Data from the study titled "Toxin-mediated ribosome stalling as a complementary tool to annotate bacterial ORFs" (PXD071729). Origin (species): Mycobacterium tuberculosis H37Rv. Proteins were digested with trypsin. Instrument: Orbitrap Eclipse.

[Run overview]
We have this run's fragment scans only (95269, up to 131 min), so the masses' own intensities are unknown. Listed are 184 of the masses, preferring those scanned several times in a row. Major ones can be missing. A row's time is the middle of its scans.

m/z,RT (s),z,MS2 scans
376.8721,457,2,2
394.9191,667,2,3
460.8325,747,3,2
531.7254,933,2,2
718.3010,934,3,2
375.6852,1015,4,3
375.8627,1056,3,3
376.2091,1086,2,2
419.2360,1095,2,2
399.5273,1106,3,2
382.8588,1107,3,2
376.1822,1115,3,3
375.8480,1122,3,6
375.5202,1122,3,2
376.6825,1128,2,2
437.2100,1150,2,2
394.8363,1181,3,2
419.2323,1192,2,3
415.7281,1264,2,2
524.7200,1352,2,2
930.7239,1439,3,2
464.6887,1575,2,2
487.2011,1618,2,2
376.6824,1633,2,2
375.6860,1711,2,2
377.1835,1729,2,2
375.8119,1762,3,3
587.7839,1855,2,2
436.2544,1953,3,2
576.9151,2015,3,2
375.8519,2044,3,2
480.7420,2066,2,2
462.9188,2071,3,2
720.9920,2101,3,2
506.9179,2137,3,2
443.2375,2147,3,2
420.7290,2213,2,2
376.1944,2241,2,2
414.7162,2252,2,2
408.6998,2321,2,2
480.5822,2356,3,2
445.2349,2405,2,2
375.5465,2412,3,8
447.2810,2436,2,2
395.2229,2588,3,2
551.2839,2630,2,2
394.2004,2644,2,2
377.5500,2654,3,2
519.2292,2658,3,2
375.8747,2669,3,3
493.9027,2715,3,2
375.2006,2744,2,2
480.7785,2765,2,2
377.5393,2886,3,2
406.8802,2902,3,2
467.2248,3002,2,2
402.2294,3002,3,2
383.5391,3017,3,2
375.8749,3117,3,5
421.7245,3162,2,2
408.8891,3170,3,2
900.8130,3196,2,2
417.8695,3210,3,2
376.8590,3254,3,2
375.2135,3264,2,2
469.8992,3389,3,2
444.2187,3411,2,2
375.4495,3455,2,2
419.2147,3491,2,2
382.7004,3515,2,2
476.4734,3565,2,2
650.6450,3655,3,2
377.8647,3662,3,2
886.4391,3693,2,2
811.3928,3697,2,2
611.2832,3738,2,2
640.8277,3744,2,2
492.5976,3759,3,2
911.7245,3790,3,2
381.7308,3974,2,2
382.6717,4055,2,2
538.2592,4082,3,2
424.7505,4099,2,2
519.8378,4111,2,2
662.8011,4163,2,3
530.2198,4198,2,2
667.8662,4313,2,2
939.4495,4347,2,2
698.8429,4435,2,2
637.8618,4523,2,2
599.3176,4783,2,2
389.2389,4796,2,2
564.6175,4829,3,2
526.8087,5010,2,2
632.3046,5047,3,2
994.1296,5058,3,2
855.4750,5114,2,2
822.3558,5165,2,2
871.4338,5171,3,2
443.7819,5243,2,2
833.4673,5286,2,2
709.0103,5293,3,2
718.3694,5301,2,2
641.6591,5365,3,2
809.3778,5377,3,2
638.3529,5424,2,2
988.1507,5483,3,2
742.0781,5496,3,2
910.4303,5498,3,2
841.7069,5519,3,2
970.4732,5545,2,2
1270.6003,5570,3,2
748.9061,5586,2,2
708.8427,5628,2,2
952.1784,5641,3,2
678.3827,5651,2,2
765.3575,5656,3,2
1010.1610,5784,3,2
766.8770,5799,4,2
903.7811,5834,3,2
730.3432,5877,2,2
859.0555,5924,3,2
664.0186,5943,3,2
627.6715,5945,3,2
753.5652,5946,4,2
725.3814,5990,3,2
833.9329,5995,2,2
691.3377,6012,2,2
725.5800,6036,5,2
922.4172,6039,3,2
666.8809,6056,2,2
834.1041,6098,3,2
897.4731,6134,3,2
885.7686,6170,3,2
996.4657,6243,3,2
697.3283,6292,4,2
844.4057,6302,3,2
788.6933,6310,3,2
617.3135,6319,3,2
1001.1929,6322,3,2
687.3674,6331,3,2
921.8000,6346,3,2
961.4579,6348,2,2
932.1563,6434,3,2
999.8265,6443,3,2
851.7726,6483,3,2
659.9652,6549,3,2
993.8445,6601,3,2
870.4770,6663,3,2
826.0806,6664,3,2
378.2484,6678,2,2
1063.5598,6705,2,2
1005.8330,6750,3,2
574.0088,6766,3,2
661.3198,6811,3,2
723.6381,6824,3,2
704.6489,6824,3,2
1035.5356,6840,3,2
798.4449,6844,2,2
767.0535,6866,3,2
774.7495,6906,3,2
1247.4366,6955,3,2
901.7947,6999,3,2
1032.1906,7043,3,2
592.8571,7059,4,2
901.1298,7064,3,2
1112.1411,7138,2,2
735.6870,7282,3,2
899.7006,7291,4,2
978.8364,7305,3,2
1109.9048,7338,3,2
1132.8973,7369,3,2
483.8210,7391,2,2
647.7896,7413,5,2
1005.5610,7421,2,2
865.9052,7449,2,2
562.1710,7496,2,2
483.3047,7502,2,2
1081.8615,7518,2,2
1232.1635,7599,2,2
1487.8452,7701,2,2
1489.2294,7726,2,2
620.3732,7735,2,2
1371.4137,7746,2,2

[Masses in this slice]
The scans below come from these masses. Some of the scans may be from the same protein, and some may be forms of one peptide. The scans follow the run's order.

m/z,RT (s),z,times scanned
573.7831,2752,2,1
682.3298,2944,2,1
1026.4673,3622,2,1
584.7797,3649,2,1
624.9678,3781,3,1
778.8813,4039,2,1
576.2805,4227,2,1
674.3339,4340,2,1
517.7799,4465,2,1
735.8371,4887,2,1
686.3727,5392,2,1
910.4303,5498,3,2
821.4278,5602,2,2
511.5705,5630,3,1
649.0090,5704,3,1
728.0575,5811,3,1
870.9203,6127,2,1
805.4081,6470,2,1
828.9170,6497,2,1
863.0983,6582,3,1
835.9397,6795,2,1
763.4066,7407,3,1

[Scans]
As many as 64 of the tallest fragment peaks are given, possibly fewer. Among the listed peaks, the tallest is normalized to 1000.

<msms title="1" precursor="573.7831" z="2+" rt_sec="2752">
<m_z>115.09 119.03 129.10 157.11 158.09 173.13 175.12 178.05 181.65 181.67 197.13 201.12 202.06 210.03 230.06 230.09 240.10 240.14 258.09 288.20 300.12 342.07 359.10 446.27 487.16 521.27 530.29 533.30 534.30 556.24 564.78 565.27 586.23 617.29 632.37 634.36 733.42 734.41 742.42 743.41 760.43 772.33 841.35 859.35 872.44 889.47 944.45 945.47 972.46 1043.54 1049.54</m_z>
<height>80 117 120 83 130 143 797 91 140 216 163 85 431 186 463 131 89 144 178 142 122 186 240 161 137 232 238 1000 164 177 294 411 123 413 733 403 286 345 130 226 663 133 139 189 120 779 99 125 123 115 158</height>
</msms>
Peptide: APPSC[Carbamidomethyl]STASLR
Probability: 0.45
Next best: something else, probability 0.55
Fragment assignments:
157.11  y1-H2O
158.09  y1-NH3
175.12  y1
288.20  y2
446.27  y4
530.29  y5-NH3
564.78  p-H2O++
565.27  p-NH3++
634.36  y6
772.33  b8
841.35  b9-H2O
859.35  b9
972.46  b10

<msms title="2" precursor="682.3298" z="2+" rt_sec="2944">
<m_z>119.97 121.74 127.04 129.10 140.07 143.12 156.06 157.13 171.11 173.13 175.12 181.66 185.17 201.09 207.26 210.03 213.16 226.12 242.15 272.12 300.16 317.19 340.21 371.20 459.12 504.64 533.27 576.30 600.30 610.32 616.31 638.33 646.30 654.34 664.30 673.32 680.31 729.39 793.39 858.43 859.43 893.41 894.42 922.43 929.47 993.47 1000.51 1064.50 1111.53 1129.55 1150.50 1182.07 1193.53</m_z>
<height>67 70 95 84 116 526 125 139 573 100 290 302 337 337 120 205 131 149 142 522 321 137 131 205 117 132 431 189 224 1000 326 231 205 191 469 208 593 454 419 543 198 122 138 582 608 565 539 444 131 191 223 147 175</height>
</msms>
Peptide: VAEAAELM[Oxidation]SEAAR
Probability: 0.99
Next best: none close
Fragment assignments:
143.12  a2
171.11  b2
175.12  y1
272.12  internal AEA
300.16  b3
317.19  y3
371.20  b4
533.27  y5
616.31  y6-CH4SO
673.32  p-H2O++
680.31  y6
729.39  y7-CH4SO
793.39  y7
858.43  y8-CH4SO
922.43  y8
929.47  y9-CH4SO
993.47  y9
1000.51  y10-CH4SO
1064.50  y10
1129.55  y11-CH4SO

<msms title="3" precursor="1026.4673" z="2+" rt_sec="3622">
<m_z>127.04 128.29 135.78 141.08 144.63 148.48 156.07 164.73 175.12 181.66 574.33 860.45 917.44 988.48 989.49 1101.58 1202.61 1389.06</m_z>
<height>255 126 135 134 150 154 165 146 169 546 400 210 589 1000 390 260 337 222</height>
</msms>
Peptide: DDLSASNM[Oxidation]TIAGGNDGGATLR
Probability: 0.90
Next best: none close
Fragment assignments:
175.12  y1
574.33  y6
917.44  y10
988.48  y11
1101.58  y12
1202.61  y13

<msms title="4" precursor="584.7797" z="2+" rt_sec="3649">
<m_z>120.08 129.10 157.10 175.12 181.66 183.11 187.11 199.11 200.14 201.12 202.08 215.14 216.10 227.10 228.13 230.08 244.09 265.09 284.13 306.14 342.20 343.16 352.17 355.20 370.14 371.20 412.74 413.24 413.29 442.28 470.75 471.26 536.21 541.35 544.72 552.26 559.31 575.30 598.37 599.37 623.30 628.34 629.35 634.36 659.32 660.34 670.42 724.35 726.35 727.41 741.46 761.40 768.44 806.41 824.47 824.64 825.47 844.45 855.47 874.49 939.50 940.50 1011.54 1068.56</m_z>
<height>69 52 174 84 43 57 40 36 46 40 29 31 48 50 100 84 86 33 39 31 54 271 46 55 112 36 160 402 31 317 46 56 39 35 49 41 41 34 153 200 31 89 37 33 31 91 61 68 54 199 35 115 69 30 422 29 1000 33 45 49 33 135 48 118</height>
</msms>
Peptide: NDLTTAVM[Oxidation]MR isolated at M+1
Probability: 0.40
Next best: NDLTTAVMM[Oxidation]R isolated at M+1, probability 0.35; something else, probability 0.25
Fragment assignments (top candidate):
175.12  y1
202.08  a2
230.08  b2
343.16  b3
552.26  y4
623.30  y5
724.35  y6
761.40  y7-CH4SO

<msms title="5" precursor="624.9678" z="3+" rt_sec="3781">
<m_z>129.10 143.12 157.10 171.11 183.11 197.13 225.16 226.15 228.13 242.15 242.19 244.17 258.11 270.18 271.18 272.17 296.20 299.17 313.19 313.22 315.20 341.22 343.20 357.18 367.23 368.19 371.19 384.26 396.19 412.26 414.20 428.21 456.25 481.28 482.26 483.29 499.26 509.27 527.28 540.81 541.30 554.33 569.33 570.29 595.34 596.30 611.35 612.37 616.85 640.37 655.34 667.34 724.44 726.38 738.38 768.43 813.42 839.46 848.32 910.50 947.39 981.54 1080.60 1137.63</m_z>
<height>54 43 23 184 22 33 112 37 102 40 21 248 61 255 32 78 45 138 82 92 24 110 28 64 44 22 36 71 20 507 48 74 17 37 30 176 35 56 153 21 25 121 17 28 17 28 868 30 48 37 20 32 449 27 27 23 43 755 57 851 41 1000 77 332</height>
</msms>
Peptide: C[Carbamidomethyl]RADDTEVIGGVNVDPR
Probability: 0.90
Next best: none close
Fragment assignments:
272.17  y2
738.38  y7-H2O
813.42  y8
848.32  b7
947.39  b8

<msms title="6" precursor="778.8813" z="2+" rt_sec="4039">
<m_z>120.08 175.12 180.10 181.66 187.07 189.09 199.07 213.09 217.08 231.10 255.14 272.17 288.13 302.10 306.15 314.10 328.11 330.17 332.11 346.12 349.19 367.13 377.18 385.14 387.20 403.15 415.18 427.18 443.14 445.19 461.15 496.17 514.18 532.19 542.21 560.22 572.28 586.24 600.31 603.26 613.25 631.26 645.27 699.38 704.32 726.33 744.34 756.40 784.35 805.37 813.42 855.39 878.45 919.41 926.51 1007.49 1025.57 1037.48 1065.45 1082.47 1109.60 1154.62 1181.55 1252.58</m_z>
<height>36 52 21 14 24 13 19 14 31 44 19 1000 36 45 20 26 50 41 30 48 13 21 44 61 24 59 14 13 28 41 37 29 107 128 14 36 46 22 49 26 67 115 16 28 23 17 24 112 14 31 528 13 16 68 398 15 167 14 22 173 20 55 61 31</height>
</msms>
Against scan 5, this peptide measures about 316.13 Da lighter. Recurring here: that scan's y2 and y8. Moved by the same mass: scan 5's b7 to 532.19 (b5 here), b8 to 631.26 (b6 here).
Peptide: ADDTEVIGGVNVDPR
Probability: 0.99
Next best: none close
Fragment assignments:
175.12  y1
187.07  b2
189.09  internal DT-CO
199.07  internal DT-H2O
213.09  internal DP
217.08  internal DT
231.10  internal TE
255.14  y2-NH3
272.17  y2
302.10  b3
314.10  internal DDT-H2O
328.11  internal DTE-H2O
330.17  internal TEV
332.11  internal DDT
346.12  internal DTE
385.14  b4-H2O
387.20  y3
403.15  b4
445.19  internal DTEV
461.15  internal DDTE
514.18  b5-H2O
532.19  b5
600.31  y5
603.26  a6
613.25  b6-H2O
631.26  b6
699.38  y6
726.33  b7-H2O
744.34  b7
756.40  y7
813.42  y8
926.51  y9
1025.57  y10
1154.62  y11
Probable co-eluting peptide: ASFAVYNTADEVDR (2+), giving b3 306.15, b4 377.18, y6 704.32, y7 805.37, y8 919.41, y9 1082.47, y10 1181.55, y11 1252.58

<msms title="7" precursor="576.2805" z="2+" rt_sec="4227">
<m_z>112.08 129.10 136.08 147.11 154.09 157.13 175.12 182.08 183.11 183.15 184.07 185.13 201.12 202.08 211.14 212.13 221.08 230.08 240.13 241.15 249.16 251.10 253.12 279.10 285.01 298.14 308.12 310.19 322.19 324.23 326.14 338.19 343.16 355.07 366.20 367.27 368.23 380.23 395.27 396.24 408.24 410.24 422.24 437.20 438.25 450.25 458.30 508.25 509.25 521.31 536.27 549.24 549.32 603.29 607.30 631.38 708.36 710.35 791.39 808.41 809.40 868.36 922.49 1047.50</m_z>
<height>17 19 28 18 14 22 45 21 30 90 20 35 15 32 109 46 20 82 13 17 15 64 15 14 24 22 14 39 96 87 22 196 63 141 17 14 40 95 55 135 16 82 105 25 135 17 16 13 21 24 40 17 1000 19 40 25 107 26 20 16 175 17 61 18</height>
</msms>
Peptide: NDLTTAVMMR
Probability: 0.99
Next best: none close
Fragment assignments:
175.12  y1
202.08  a2
230.08  b2
326.14  b3-NH3
343.16  b3
437.20  y3
536.27  y4
607.30  y5
708.36  y6
791.39  y7-H2O
809.40  y7
922.49  y8

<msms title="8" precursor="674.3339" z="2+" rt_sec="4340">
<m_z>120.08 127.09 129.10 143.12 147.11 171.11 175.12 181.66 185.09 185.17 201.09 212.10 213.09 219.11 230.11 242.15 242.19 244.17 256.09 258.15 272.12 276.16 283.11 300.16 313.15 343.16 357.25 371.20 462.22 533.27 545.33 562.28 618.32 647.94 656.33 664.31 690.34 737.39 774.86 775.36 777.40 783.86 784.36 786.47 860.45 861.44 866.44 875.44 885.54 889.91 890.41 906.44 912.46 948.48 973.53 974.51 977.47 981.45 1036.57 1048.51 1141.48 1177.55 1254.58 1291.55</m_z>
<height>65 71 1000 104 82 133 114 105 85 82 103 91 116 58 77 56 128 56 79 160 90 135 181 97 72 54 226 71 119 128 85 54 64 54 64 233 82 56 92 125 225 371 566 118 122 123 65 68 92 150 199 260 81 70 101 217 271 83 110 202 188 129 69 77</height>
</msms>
Against scan 2, this peptide measures about 15.99 Da lighter. The peaks in common include that scan's b2, b3, b4, y1 and y5. Moved by the same mass: scan 2's y6 to 664.31, y7 to 777.40, y8 to 906.44, y9 to 977.47, y10 to 1048.51.
Peptide: VAEAAELMSEAAR
Probability: 0.99
Next best: none close
Fragment assignments:
143.12  a2
171.11  b2
175.12  y1
272.12  internal AEA
300.16  b3
343.16  internal AEAA
371.20  b4
533.27  y5
664.31  y6
777.40  y7
906.44  y8
977.47  y9
1048.51  y10
1177.55  y11

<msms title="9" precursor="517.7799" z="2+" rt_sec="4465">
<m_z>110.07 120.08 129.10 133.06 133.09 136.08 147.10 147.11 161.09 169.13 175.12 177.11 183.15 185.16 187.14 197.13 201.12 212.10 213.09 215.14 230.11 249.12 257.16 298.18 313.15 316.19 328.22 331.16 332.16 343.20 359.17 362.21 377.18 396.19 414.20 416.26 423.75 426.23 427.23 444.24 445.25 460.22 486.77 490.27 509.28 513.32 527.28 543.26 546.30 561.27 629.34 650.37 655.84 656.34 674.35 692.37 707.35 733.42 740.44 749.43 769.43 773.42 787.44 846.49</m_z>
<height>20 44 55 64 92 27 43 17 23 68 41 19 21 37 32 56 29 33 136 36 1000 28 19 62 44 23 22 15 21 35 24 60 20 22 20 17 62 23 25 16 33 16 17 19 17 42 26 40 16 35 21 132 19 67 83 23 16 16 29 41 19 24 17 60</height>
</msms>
Peptide: FTQTTLIPN
Probability: 0.99
Next best: none close
Fragment assignments:
120.08  imm F
133.06  y1
187.14  internal TL-CO
197.13  internal TL-H2O
212.10  y2-H2O
213.09  y2-NH3
215.14  internal TL
230.11  y2
249.12  b2
298.18  internal TTL-H2O
313.15  internal TQT-H2O
316.19  internal TTL
328.22  internal TLI
331.16  internal TQT
343.20  y3
359.17  b3-H2O
377.18  b3
444.24  internal QTTL
460.22  b4-H2O
561.27  b5-H2O
674.35  b6-H2O
692.37  b6
787.44  b7-H2O

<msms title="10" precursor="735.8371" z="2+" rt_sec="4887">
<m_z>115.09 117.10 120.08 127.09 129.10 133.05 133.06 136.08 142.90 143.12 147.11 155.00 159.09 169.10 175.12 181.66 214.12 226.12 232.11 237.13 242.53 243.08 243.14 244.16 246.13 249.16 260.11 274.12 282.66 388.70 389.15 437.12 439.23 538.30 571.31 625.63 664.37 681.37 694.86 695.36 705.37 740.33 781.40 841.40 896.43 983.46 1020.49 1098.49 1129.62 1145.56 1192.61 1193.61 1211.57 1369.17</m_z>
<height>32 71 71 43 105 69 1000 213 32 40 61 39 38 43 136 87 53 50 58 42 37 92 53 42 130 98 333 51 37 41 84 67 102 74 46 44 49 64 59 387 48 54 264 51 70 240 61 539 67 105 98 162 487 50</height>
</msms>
Peptide: VC[Carbamidomethyl]IDSDGWVTYR
Probability: 0.99
Next best: none close
Fragment assignments:
136.08  imm Y
159.09  imm W
175.12  y1
232.11  a2
260.11  b2
389.15  internal C[Carbamidomethyl]ID
439.23  y3
538.30  y4
781.40  y6
896.43  y7
983.46  y8
1098.49  y9
1211.57  y10

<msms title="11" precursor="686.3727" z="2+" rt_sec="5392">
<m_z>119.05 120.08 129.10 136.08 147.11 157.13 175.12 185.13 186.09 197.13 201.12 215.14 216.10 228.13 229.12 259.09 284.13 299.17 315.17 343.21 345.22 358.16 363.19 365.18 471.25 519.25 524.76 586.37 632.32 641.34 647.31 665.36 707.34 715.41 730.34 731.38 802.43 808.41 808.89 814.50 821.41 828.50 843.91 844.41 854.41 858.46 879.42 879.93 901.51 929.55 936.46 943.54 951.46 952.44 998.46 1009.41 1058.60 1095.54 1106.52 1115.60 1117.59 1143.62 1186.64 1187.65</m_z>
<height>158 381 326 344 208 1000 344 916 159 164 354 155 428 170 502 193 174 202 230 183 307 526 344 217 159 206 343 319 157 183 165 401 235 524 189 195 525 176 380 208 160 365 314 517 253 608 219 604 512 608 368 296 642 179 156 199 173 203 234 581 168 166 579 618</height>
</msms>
Peptide: VEELVAVIADGEK
Probability: 0.99
Next best: none close
Fragment assignments:
129.10  y1-H2O
147.11  y1
201.12  a2
229.12  b2
315.17  y3-H2O
358.16  b3
471.25  b4
519.25  y5
632.32  y6
641.34  b6
802.43  y8
901.51  y9
1143.62  y11
Probable co-eluting peptide: IAAGETLEQLGLR (2+), giving y1 175.12, b2 185.13, y3 345.22, y5 586.37, y6 715.41, y7 828.50, y8 929.55, y10 1115.60, y11 1186.64

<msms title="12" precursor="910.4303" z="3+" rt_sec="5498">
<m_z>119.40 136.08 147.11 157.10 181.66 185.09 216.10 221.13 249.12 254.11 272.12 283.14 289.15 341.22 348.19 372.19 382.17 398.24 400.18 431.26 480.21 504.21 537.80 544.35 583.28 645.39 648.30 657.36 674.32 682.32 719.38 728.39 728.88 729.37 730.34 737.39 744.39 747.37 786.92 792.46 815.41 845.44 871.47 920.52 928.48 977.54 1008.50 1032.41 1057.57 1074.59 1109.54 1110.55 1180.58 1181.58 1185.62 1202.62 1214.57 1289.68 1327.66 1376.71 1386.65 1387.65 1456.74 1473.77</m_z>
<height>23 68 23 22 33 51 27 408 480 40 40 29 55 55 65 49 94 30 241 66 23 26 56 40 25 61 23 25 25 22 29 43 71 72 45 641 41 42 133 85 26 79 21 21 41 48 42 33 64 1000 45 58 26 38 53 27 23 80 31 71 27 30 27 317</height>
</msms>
Peptide: VAPGGYEPMGGDALAYATYTSGTTGPPK
Probability: 0.90
Next best: none close
Fragment assignments:
136.08  imm Y
147.11  y1
341.22  y3
398.24  y4
657.36  y7
674.32  b7
744.39  y8
845.44  y9
1008.50  y10
1109.54  y11
1110.55  y11 isotope
1180.58  y12
1181.58  y12 isotope
1386.65  b15
1387.65  b15 isotope

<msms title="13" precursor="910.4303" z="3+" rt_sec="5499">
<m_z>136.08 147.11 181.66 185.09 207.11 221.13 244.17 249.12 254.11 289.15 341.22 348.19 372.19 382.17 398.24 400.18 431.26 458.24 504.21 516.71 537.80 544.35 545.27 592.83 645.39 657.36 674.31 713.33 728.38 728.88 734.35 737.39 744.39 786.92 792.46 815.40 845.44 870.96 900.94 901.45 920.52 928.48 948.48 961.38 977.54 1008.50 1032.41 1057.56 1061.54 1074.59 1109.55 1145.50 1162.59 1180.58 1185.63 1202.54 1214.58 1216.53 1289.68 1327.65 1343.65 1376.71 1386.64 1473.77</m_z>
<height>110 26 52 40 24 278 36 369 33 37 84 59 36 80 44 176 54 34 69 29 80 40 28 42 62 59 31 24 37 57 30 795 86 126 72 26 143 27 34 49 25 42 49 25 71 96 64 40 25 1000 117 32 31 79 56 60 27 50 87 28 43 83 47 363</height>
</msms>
The same precursor as scan 12 and at about the same time. Shared peaks include scan 12's y3, y4, y7, y8, y9, y10, y11 and y12.
Peptide: VAPGGYEPMGGDALAYATYTSGTTGPPK
Probability: 0.99
Next best: none close
Fragment assignments:
136.08  imm Y
147.11  y1
244.17  y2
341.22  y3
398.24  y4
545.27  b6
657.36  y7
674.31  b7
744.39  y8
845.44  y9
1008.50  y10
1109.55  y11
1180.58  y12
1343.65  y13
1386.64  b15

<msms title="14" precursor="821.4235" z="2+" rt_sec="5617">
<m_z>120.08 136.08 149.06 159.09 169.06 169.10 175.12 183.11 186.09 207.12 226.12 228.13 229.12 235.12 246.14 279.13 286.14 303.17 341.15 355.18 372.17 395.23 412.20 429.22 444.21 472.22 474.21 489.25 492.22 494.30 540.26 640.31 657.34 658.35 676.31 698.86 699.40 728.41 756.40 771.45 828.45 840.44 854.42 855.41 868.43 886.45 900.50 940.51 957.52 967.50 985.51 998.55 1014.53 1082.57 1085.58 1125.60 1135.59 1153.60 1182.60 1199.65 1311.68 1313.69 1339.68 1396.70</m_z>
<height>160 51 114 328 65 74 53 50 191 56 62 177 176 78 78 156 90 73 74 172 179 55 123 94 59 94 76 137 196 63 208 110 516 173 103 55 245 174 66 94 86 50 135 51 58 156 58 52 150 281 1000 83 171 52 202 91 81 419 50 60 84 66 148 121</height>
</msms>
Peptide: EQPHPSPIVPAWGQV
Probability: 0.99
Next best: none close
Fragment assignments:
159.09  imm W
169.10  internal PA
186.09  internal GQ
207.12  internal PH-CO
226.12  internal QP
229.12  y2-NH3
235.12  internal PH
246.14  y2
286.14  y3-NH3
303.17  y3
355.18  internal PAW
372.17  internal WGQ
395.23  internal PSPI
412.20  internal PAWG
472.22  y4-NH3
474.21  b4-H2O
489.25  y4
492.22  b4
494.30  internal PSPIV
540.26  internal PAWGQ
640.31  y6-NH3
657.34  y6
676.31  b6
698.86  b13++
868.43  b8-H2O
886.45  b8
957.52  a9
967.50  b9-H2O
985.51  b9
1082.57  b10
1125.60  a11
1135.59  b11-H2O
1153.60  b11
1311.68  a12
1339.68  b12
1396.70  b13
Probable co-eluting peptide: INTDLANELGNLAQR (2+), giving y1 175.12, b2 228.13, b4 444.21, y7 771.45, y9 1014.53, y10 1085.58, y12 1313.69

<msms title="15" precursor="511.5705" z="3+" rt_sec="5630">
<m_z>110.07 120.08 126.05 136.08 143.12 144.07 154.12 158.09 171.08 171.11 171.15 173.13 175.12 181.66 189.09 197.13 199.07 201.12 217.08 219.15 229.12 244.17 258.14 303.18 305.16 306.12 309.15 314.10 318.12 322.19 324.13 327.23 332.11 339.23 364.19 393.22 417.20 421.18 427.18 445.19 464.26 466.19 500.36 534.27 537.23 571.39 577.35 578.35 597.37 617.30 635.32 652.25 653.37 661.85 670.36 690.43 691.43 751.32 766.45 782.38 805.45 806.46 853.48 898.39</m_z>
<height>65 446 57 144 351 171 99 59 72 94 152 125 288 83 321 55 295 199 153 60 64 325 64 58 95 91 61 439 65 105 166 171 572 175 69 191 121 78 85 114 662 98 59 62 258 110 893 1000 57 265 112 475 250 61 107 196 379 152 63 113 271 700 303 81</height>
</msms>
Peptide: HADPLTFVDAMC[Carbamidomethyl]R
Probability: 0.99
Next best: none close
Fragment assignments:
110.07  imm H
120.08  imm F
158.09  y1-NH3
175.12  y1
306.12  b3-H2O
309.15  b6-H2O++
318.12  y2-NH3
324.13  b3
421.18  b4
466.19  y3
534.27  b5
537.23  y4
617.30  b6-H2O
635.32  b6
652.25  y5
751.32  y6
782.38  b7
898.39  y7
Probable co-eluting peptide: GLSLYFVPK (2+), giving b2 171.11, y2 244.17, b3 258.14, y5 653.37, y6 766.45, y7 853.48

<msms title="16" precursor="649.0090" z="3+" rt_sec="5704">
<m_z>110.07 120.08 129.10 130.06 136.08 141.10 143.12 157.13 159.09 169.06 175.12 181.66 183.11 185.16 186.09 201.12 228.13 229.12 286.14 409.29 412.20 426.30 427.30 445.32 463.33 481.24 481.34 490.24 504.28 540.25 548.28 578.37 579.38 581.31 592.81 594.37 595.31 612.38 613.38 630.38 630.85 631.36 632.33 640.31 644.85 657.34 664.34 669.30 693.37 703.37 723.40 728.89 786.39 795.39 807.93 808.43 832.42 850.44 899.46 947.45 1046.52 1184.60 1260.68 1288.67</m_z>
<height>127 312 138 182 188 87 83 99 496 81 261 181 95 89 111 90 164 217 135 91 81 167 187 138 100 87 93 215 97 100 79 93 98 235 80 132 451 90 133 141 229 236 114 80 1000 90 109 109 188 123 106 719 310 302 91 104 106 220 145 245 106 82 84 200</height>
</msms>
Relative to scan 14, the neutral mass is about 303.17 Da heavier. Recurring here: that scan's y6. Shifted by that mass, divided by the ion's charge: that scan's b4 to 795.39 (b6 here), b9 to 1288.67 (b11 here), b13++ to 850.44 (b15++ here).
Peptide: FREQPHPSPIVPAWGQV
Probability: 0.99
Next best: none close
Fragment assignments:
110.07  imm H
120.08  imm F
159.09  imm W
186.09  internal GQ
228.13  y2-H2O
229.12  y2-NH3
286.14  y3-NH3
412.20  internal PAWG
481.24  b8-H2O++
490.24  b8++
595.31  b10++
640.31  b5-H2O
644.85  b11++
657.34  y6
693.37  b12++
728.89  b13++
795.39  b6
850.44  b15++
899.46  y16++
1260.68  a11
1288.67  b11
Probable co-eluting peptide: SLHDSFVIVDEAQSLER (3+), giving y1 175.12, b2 201.12, y4 504.28, y5 632.33, y6 703.37, b7 786.39, y7 832.42, y8 947.45, y9 1046.52

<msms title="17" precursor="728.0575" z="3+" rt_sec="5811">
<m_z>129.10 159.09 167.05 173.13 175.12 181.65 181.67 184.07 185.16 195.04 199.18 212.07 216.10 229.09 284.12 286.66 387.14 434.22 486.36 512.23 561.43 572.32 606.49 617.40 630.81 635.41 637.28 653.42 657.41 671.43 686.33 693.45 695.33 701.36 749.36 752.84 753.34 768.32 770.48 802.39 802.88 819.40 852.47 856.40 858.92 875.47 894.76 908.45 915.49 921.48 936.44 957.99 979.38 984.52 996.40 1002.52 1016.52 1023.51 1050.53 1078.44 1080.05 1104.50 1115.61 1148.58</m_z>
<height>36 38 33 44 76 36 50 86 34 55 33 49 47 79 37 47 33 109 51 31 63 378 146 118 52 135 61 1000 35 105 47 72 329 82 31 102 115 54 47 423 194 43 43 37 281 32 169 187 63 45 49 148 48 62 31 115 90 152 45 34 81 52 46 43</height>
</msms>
Peptide: QSPTKPIWELSLTEPGSGVR
Probability: 0.90
Next best: none close
Fragment assignments:
159.09  imm W
175.12  y1
216.10  b2
284.12  internal EPG
286.66  y6++
572.32  y6
701.36  y7
915.49  y9
921.48  b8-NH3
984.52  y10-H2O
1002.52  y10
1050.53  b9-NH3
1115.61  y11

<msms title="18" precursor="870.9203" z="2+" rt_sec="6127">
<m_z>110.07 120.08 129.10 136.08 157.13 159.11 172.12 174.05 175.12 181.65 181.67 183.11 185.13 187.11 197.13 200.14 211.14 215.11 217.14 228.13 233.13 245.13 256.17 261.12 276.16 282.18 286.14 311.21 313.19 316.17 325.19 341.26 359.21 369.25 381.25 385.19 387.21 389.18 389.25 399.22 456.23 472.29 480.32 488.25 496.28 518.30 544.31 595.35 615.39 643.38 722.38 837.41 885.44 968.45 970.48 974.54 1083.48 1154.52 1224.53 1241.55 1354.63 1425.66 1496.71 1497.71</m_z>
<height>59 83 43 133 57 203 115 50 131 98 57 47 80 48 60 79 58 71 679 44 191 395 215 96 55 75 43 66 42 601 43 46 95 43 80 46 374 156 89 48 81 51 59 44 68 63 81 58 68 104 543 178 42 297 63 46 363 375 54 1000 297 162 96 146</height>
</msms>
Peptide: MIAALSADMDGFELTR
Probability: 0.99
Next best: none close
Fragment assignments:
120.08  imm F
157.13  internal IA-CO
175.12  y1
185.13  internal IA
217.14  a2
245.13  b2
256.17  internal IAA
276.16  y2
316.17  b3
359.21  a4
369.25  internal IAAL
387.21  b4
389.25  y3
518.30  y4
722.38  y6
837.41  y7
968.45  y8
1083.48  y9
1154.52  y10
1224.53  y11-NH3
1241.55  y11
1354.63  y12
1425.66  y13
1496.71  y14
1497.71  y14 isotope

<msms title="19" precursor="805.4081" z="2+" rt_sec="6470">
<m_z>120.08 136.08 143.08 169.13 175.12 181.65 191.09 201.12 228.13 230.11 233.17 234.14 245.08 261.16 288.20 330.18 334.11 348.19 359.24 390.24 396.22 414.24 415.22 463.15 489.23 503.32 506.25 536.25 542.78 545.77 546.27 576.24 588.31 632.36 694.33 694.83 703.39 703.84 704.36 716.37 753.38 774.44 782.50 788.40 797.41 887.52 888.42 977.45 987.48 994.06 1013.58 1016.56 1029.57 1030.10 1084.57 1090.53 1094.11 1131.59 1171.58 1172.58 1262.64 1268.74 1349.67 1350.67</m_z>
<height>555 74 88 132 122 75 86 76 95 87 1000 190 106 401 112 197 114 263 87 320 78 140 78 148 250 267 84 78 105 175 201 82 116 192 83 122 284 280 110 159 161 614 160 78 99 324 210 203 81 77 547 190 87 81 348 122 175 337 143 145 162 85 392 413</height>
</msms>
Peptide: FLSMDEIAAEIGVSK
Probability: 0.99
Next best: none close
Fragment assignments:
120.08  imm F
143.08  internal AA
201.12  internal LS
233.17  a2
234.14  y2
245.08  internal DE
261.16  b2
330.18  b3-H2O
334.11  internal SMD
348.19  b3
390.24  y4
463.15  internal SMDE
503.32  y5
632.36  y6
774.44  y8
887.52  y9
1016.56  y10
1131.59  y11
1262.64  y12
1349.67  y13
1350.67  y13 isotope
Probable co-eluting peptide: SAAIAIAPGPFVIDIR (2+), giving y1 175.12, b3 230.11, y2 288.20, b5 414.24, y9 1013.58, y12 1268.74

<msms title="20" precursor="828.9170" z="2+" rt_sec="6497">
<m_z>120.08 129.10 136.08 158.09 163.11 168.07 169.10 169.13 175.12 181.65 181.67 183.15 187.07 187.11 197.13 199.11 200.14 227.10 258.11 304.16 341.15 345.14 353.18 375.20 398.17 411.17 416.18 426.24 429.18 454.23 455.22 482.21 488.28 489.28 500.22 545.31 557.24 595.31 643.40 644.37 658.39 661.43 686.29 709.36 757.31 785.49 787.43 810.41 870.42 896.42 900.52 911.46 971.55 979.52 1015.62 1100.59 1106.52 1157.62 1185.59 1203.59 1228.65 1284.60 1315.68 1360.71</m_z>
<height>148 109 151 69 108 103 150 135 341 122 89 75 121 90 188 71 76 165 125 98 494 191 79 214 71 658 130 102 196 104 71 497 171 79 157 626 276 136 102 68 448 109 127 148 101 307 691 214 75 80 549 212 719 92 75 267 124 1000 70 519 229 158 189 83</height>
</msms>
Peptide: C[Pyro-carbamidomethyl]VVSAGEALELGLAER
Probability: 0.70
Next best: something else, probability 0.30
Fragment assignments:
158.09  y1-NH3
169.10  internal VS-H2O
175.12  y1
187.07  internal GE
187.11  internal VS
258.11  internal AGE
304.16  y2
345.14  internal SAGE
375.20  y3
411.17  b4-H2O
429.18  b4
482.21  b5-H2O
488.28  y4
500.22  b5
545.31  y5
557.24  b6
658.39  y6
686.29  b7
757.31  b8
787.43  y7
900.52  y8
971.55  y9
1100.59  y10
1157.62  y11
1228.65  y12
1315.68  y13

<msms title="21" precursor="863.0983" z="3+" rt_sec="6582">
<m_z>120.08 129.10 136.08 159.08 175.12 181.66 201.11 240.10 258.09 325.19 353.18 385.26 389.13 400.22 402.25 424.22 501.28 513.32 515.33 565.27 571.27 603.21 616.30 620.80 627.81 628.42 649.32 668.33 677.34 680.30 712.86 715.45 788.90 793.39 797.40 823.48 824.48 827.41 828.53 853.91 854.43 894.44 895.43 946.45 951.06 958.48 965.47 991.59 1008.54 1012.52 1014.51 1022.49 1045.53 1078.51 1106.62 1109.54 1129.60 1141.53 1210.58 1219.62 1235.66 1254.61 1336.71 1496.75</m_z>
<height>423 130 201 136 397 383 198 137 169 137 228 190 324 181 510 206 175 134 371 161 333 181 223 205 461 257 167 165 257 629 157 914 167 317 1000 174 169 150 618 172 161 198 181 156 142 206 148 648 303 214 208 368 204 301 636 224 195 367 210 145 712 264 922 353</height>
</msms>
Peptide: ESTGASTLQAFLVATSGATIDGSVM[Oxidation]R isolated at M+1
Probability: 0.90
Next best: none close
Fragment assignments:
120.08  imm F
175.12  y1
501.28  y5-CH4SO
565.27  y5
680.30  y6
793.39  y7
894.44  y8
946.45  b10
965.47  y9
1022.49  y10
1045.53  y11-CH4SO
1109.54  y11
1210.58  y12

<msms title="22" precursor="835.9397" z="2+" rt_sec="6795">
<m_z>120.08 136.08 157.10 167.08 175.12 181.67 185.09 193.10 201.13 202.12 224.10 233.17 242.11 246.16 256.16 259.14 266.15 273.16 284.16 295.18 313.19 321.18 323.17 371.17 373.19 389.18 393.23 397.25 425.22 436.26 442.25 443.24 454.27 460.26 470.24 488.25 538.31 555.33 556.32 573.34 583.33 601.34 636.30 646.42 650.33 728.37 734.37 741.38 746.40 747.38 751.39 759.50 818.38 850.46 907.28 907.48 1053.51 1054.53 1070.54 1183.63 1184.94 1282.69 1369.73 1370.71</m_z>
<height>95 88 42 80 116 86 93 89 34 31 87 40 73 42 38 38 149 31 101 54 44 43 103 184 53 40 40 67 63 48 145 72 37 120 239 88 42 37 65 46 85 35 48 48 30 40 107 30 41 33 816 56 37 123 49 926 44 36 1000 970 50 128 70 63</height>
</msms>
Peptide: FGPSVLYGVPNFFAR
Probability: 0.99
Next best: none close
Fragment assignments:
120.08  imm F
136.08  imm Y
157.10  internal GV
167.08  internal PS-H2O
175.12  y1
185.09  internal PS
224.10  internal GPS-H2O
242.11  internal GPS
246.16  y2
266.15  internal PSV-H2O
284.16  internal PSV
371.17  b4-H2O
389.18  b4
393.23  y3
397.25  internal PSVL
460.26  a5
470.24  b5-H2O
488.25  b5
573.34  a6
583.33  b6-H2O
601.34  b6
734.37  y6-NH3
751.39  y6
850.46  y7
907.48  y8
1053.51  y9-NH3
1070.54  y9
1183.63  y10
1282.69  y11
1369.73  y12

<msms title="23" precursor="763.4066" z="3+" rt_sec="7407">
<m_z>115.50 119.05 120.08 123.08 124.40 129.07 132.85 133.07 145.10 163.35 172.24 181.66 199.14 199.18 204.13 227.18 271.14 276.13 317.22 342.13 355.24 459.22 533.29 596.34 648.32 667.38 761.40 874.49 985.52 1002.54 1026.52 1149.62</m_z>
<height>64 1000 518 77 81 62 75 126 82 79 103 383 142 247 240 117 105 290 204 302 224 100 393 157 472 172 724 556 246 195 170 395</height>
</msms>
Peptide: LIQAASTPDEIFQLIDSELGK
Probability: 0.99
Next best: none close
Fragment assignments:
120.08  imm F
199.18  a2
204.13  y2
227.18  b2
271.14  internal QAA
276.13  internal FQ
317.22  y3
342.13  internal PDE
355.24  b3
533.29  y5
648.32  y6
667.38  b7-H2O
761.40  y7
874.49  y8
985.52  y9-NH3
1002.54  y9
1026.52  b10
1149.62  y10

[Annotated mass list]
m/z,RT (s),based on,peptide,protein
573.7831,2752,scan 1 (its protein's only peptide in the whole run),APPSC[Carbamidomethyl]STASLR (only a guess),"Uncharacterized protein (A0A655IRQ9), if the peptide is right (rests on one peptide)"
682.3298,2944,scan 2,VAEAAELM[Oxidation]SEAAR,fadD22
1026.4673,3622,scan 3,DDLSASNM[Oxidation]TIAGGNDGGATLR,fadD22
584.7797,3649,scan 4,NDLTTAVM[Oxidation]MR isolated at M+1 (only a guess),"Rv0472c, if the peptide is right"
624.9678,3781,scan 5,C[Carbamidomethyl]RADDTEVIGGVNVDPR,fadD22
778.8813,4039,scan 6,ADDTEVIGGVNVDPR,fadD22
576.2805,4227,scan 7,NDLTTAVMMR,Rv0472c
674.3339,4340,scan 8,VAEAAELMSEAAR,fadD22
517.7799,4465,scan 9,FTQTTLIPN,Rv0472c
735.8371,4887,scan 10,VC[Carbamidomethyl]IDSDGWVTYR,fadD22
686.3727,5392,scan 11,VEELVAVIADGEK,fadD22
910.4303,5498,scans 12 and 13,VAPGGYEPMGGDALAYATYTSGTTGPPK,fadD22
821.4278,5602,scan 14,EQPHPSPIVPAWGQV,Rv0472c
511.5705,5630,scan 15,HADPLTFVDAMC[Carbamidomethyl]R,fadD22
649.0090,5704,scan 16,FREQPHPSPIVPAWGQV,Rv0472c
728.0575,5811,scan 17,QSPTKPIWELSLTEPGSGVR,fadD22
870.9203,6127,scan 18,MIAALSADMDGFELTR,Rv0472c
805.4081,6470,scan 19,FLSMDEIAAEIGVSK,Rv0472c
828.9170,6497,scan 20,C[Pyro-carbamidomethyl]VVSAGEALELGLAER (uncertain),"fadD22, if the peptide is right"
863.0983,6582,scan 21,ESTGASTLQAFLVATSGATIDGSVM[Oxidation]R isolated at M+1,fadD22
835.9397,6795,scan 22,FGPSVLYGVPNFFAR,fadD22
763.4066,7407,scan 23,LIQAASTPDEIFQLIDSELGK,fadD22

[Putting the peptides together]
- Scans 2, 3, 5, 6, 8, 10, 11, 12, 13, 15, 17, 21, 22 and 23: 12 peptides of p-hydroxybenzoic acid--AMP ligase FadD22 (fadD22, P9WQ61). These scans cover residues 121-161, 167-179, 235-249, 373-401, 423-448, 489-508, 512-532, 649-661 and 685-705 of its 705 residues. Scan 20 may belong here too.
- Scans 7, 9, 14, 16, 18 and 19: 6 peptides of Uncharacterized HTH-type transcriptional regulator Rv0472c (Rv0472c, P9WMD9). These scans cover residues 44-58, 69-103 and 218-234 of its 234 residues. Scan 4 may belong here too.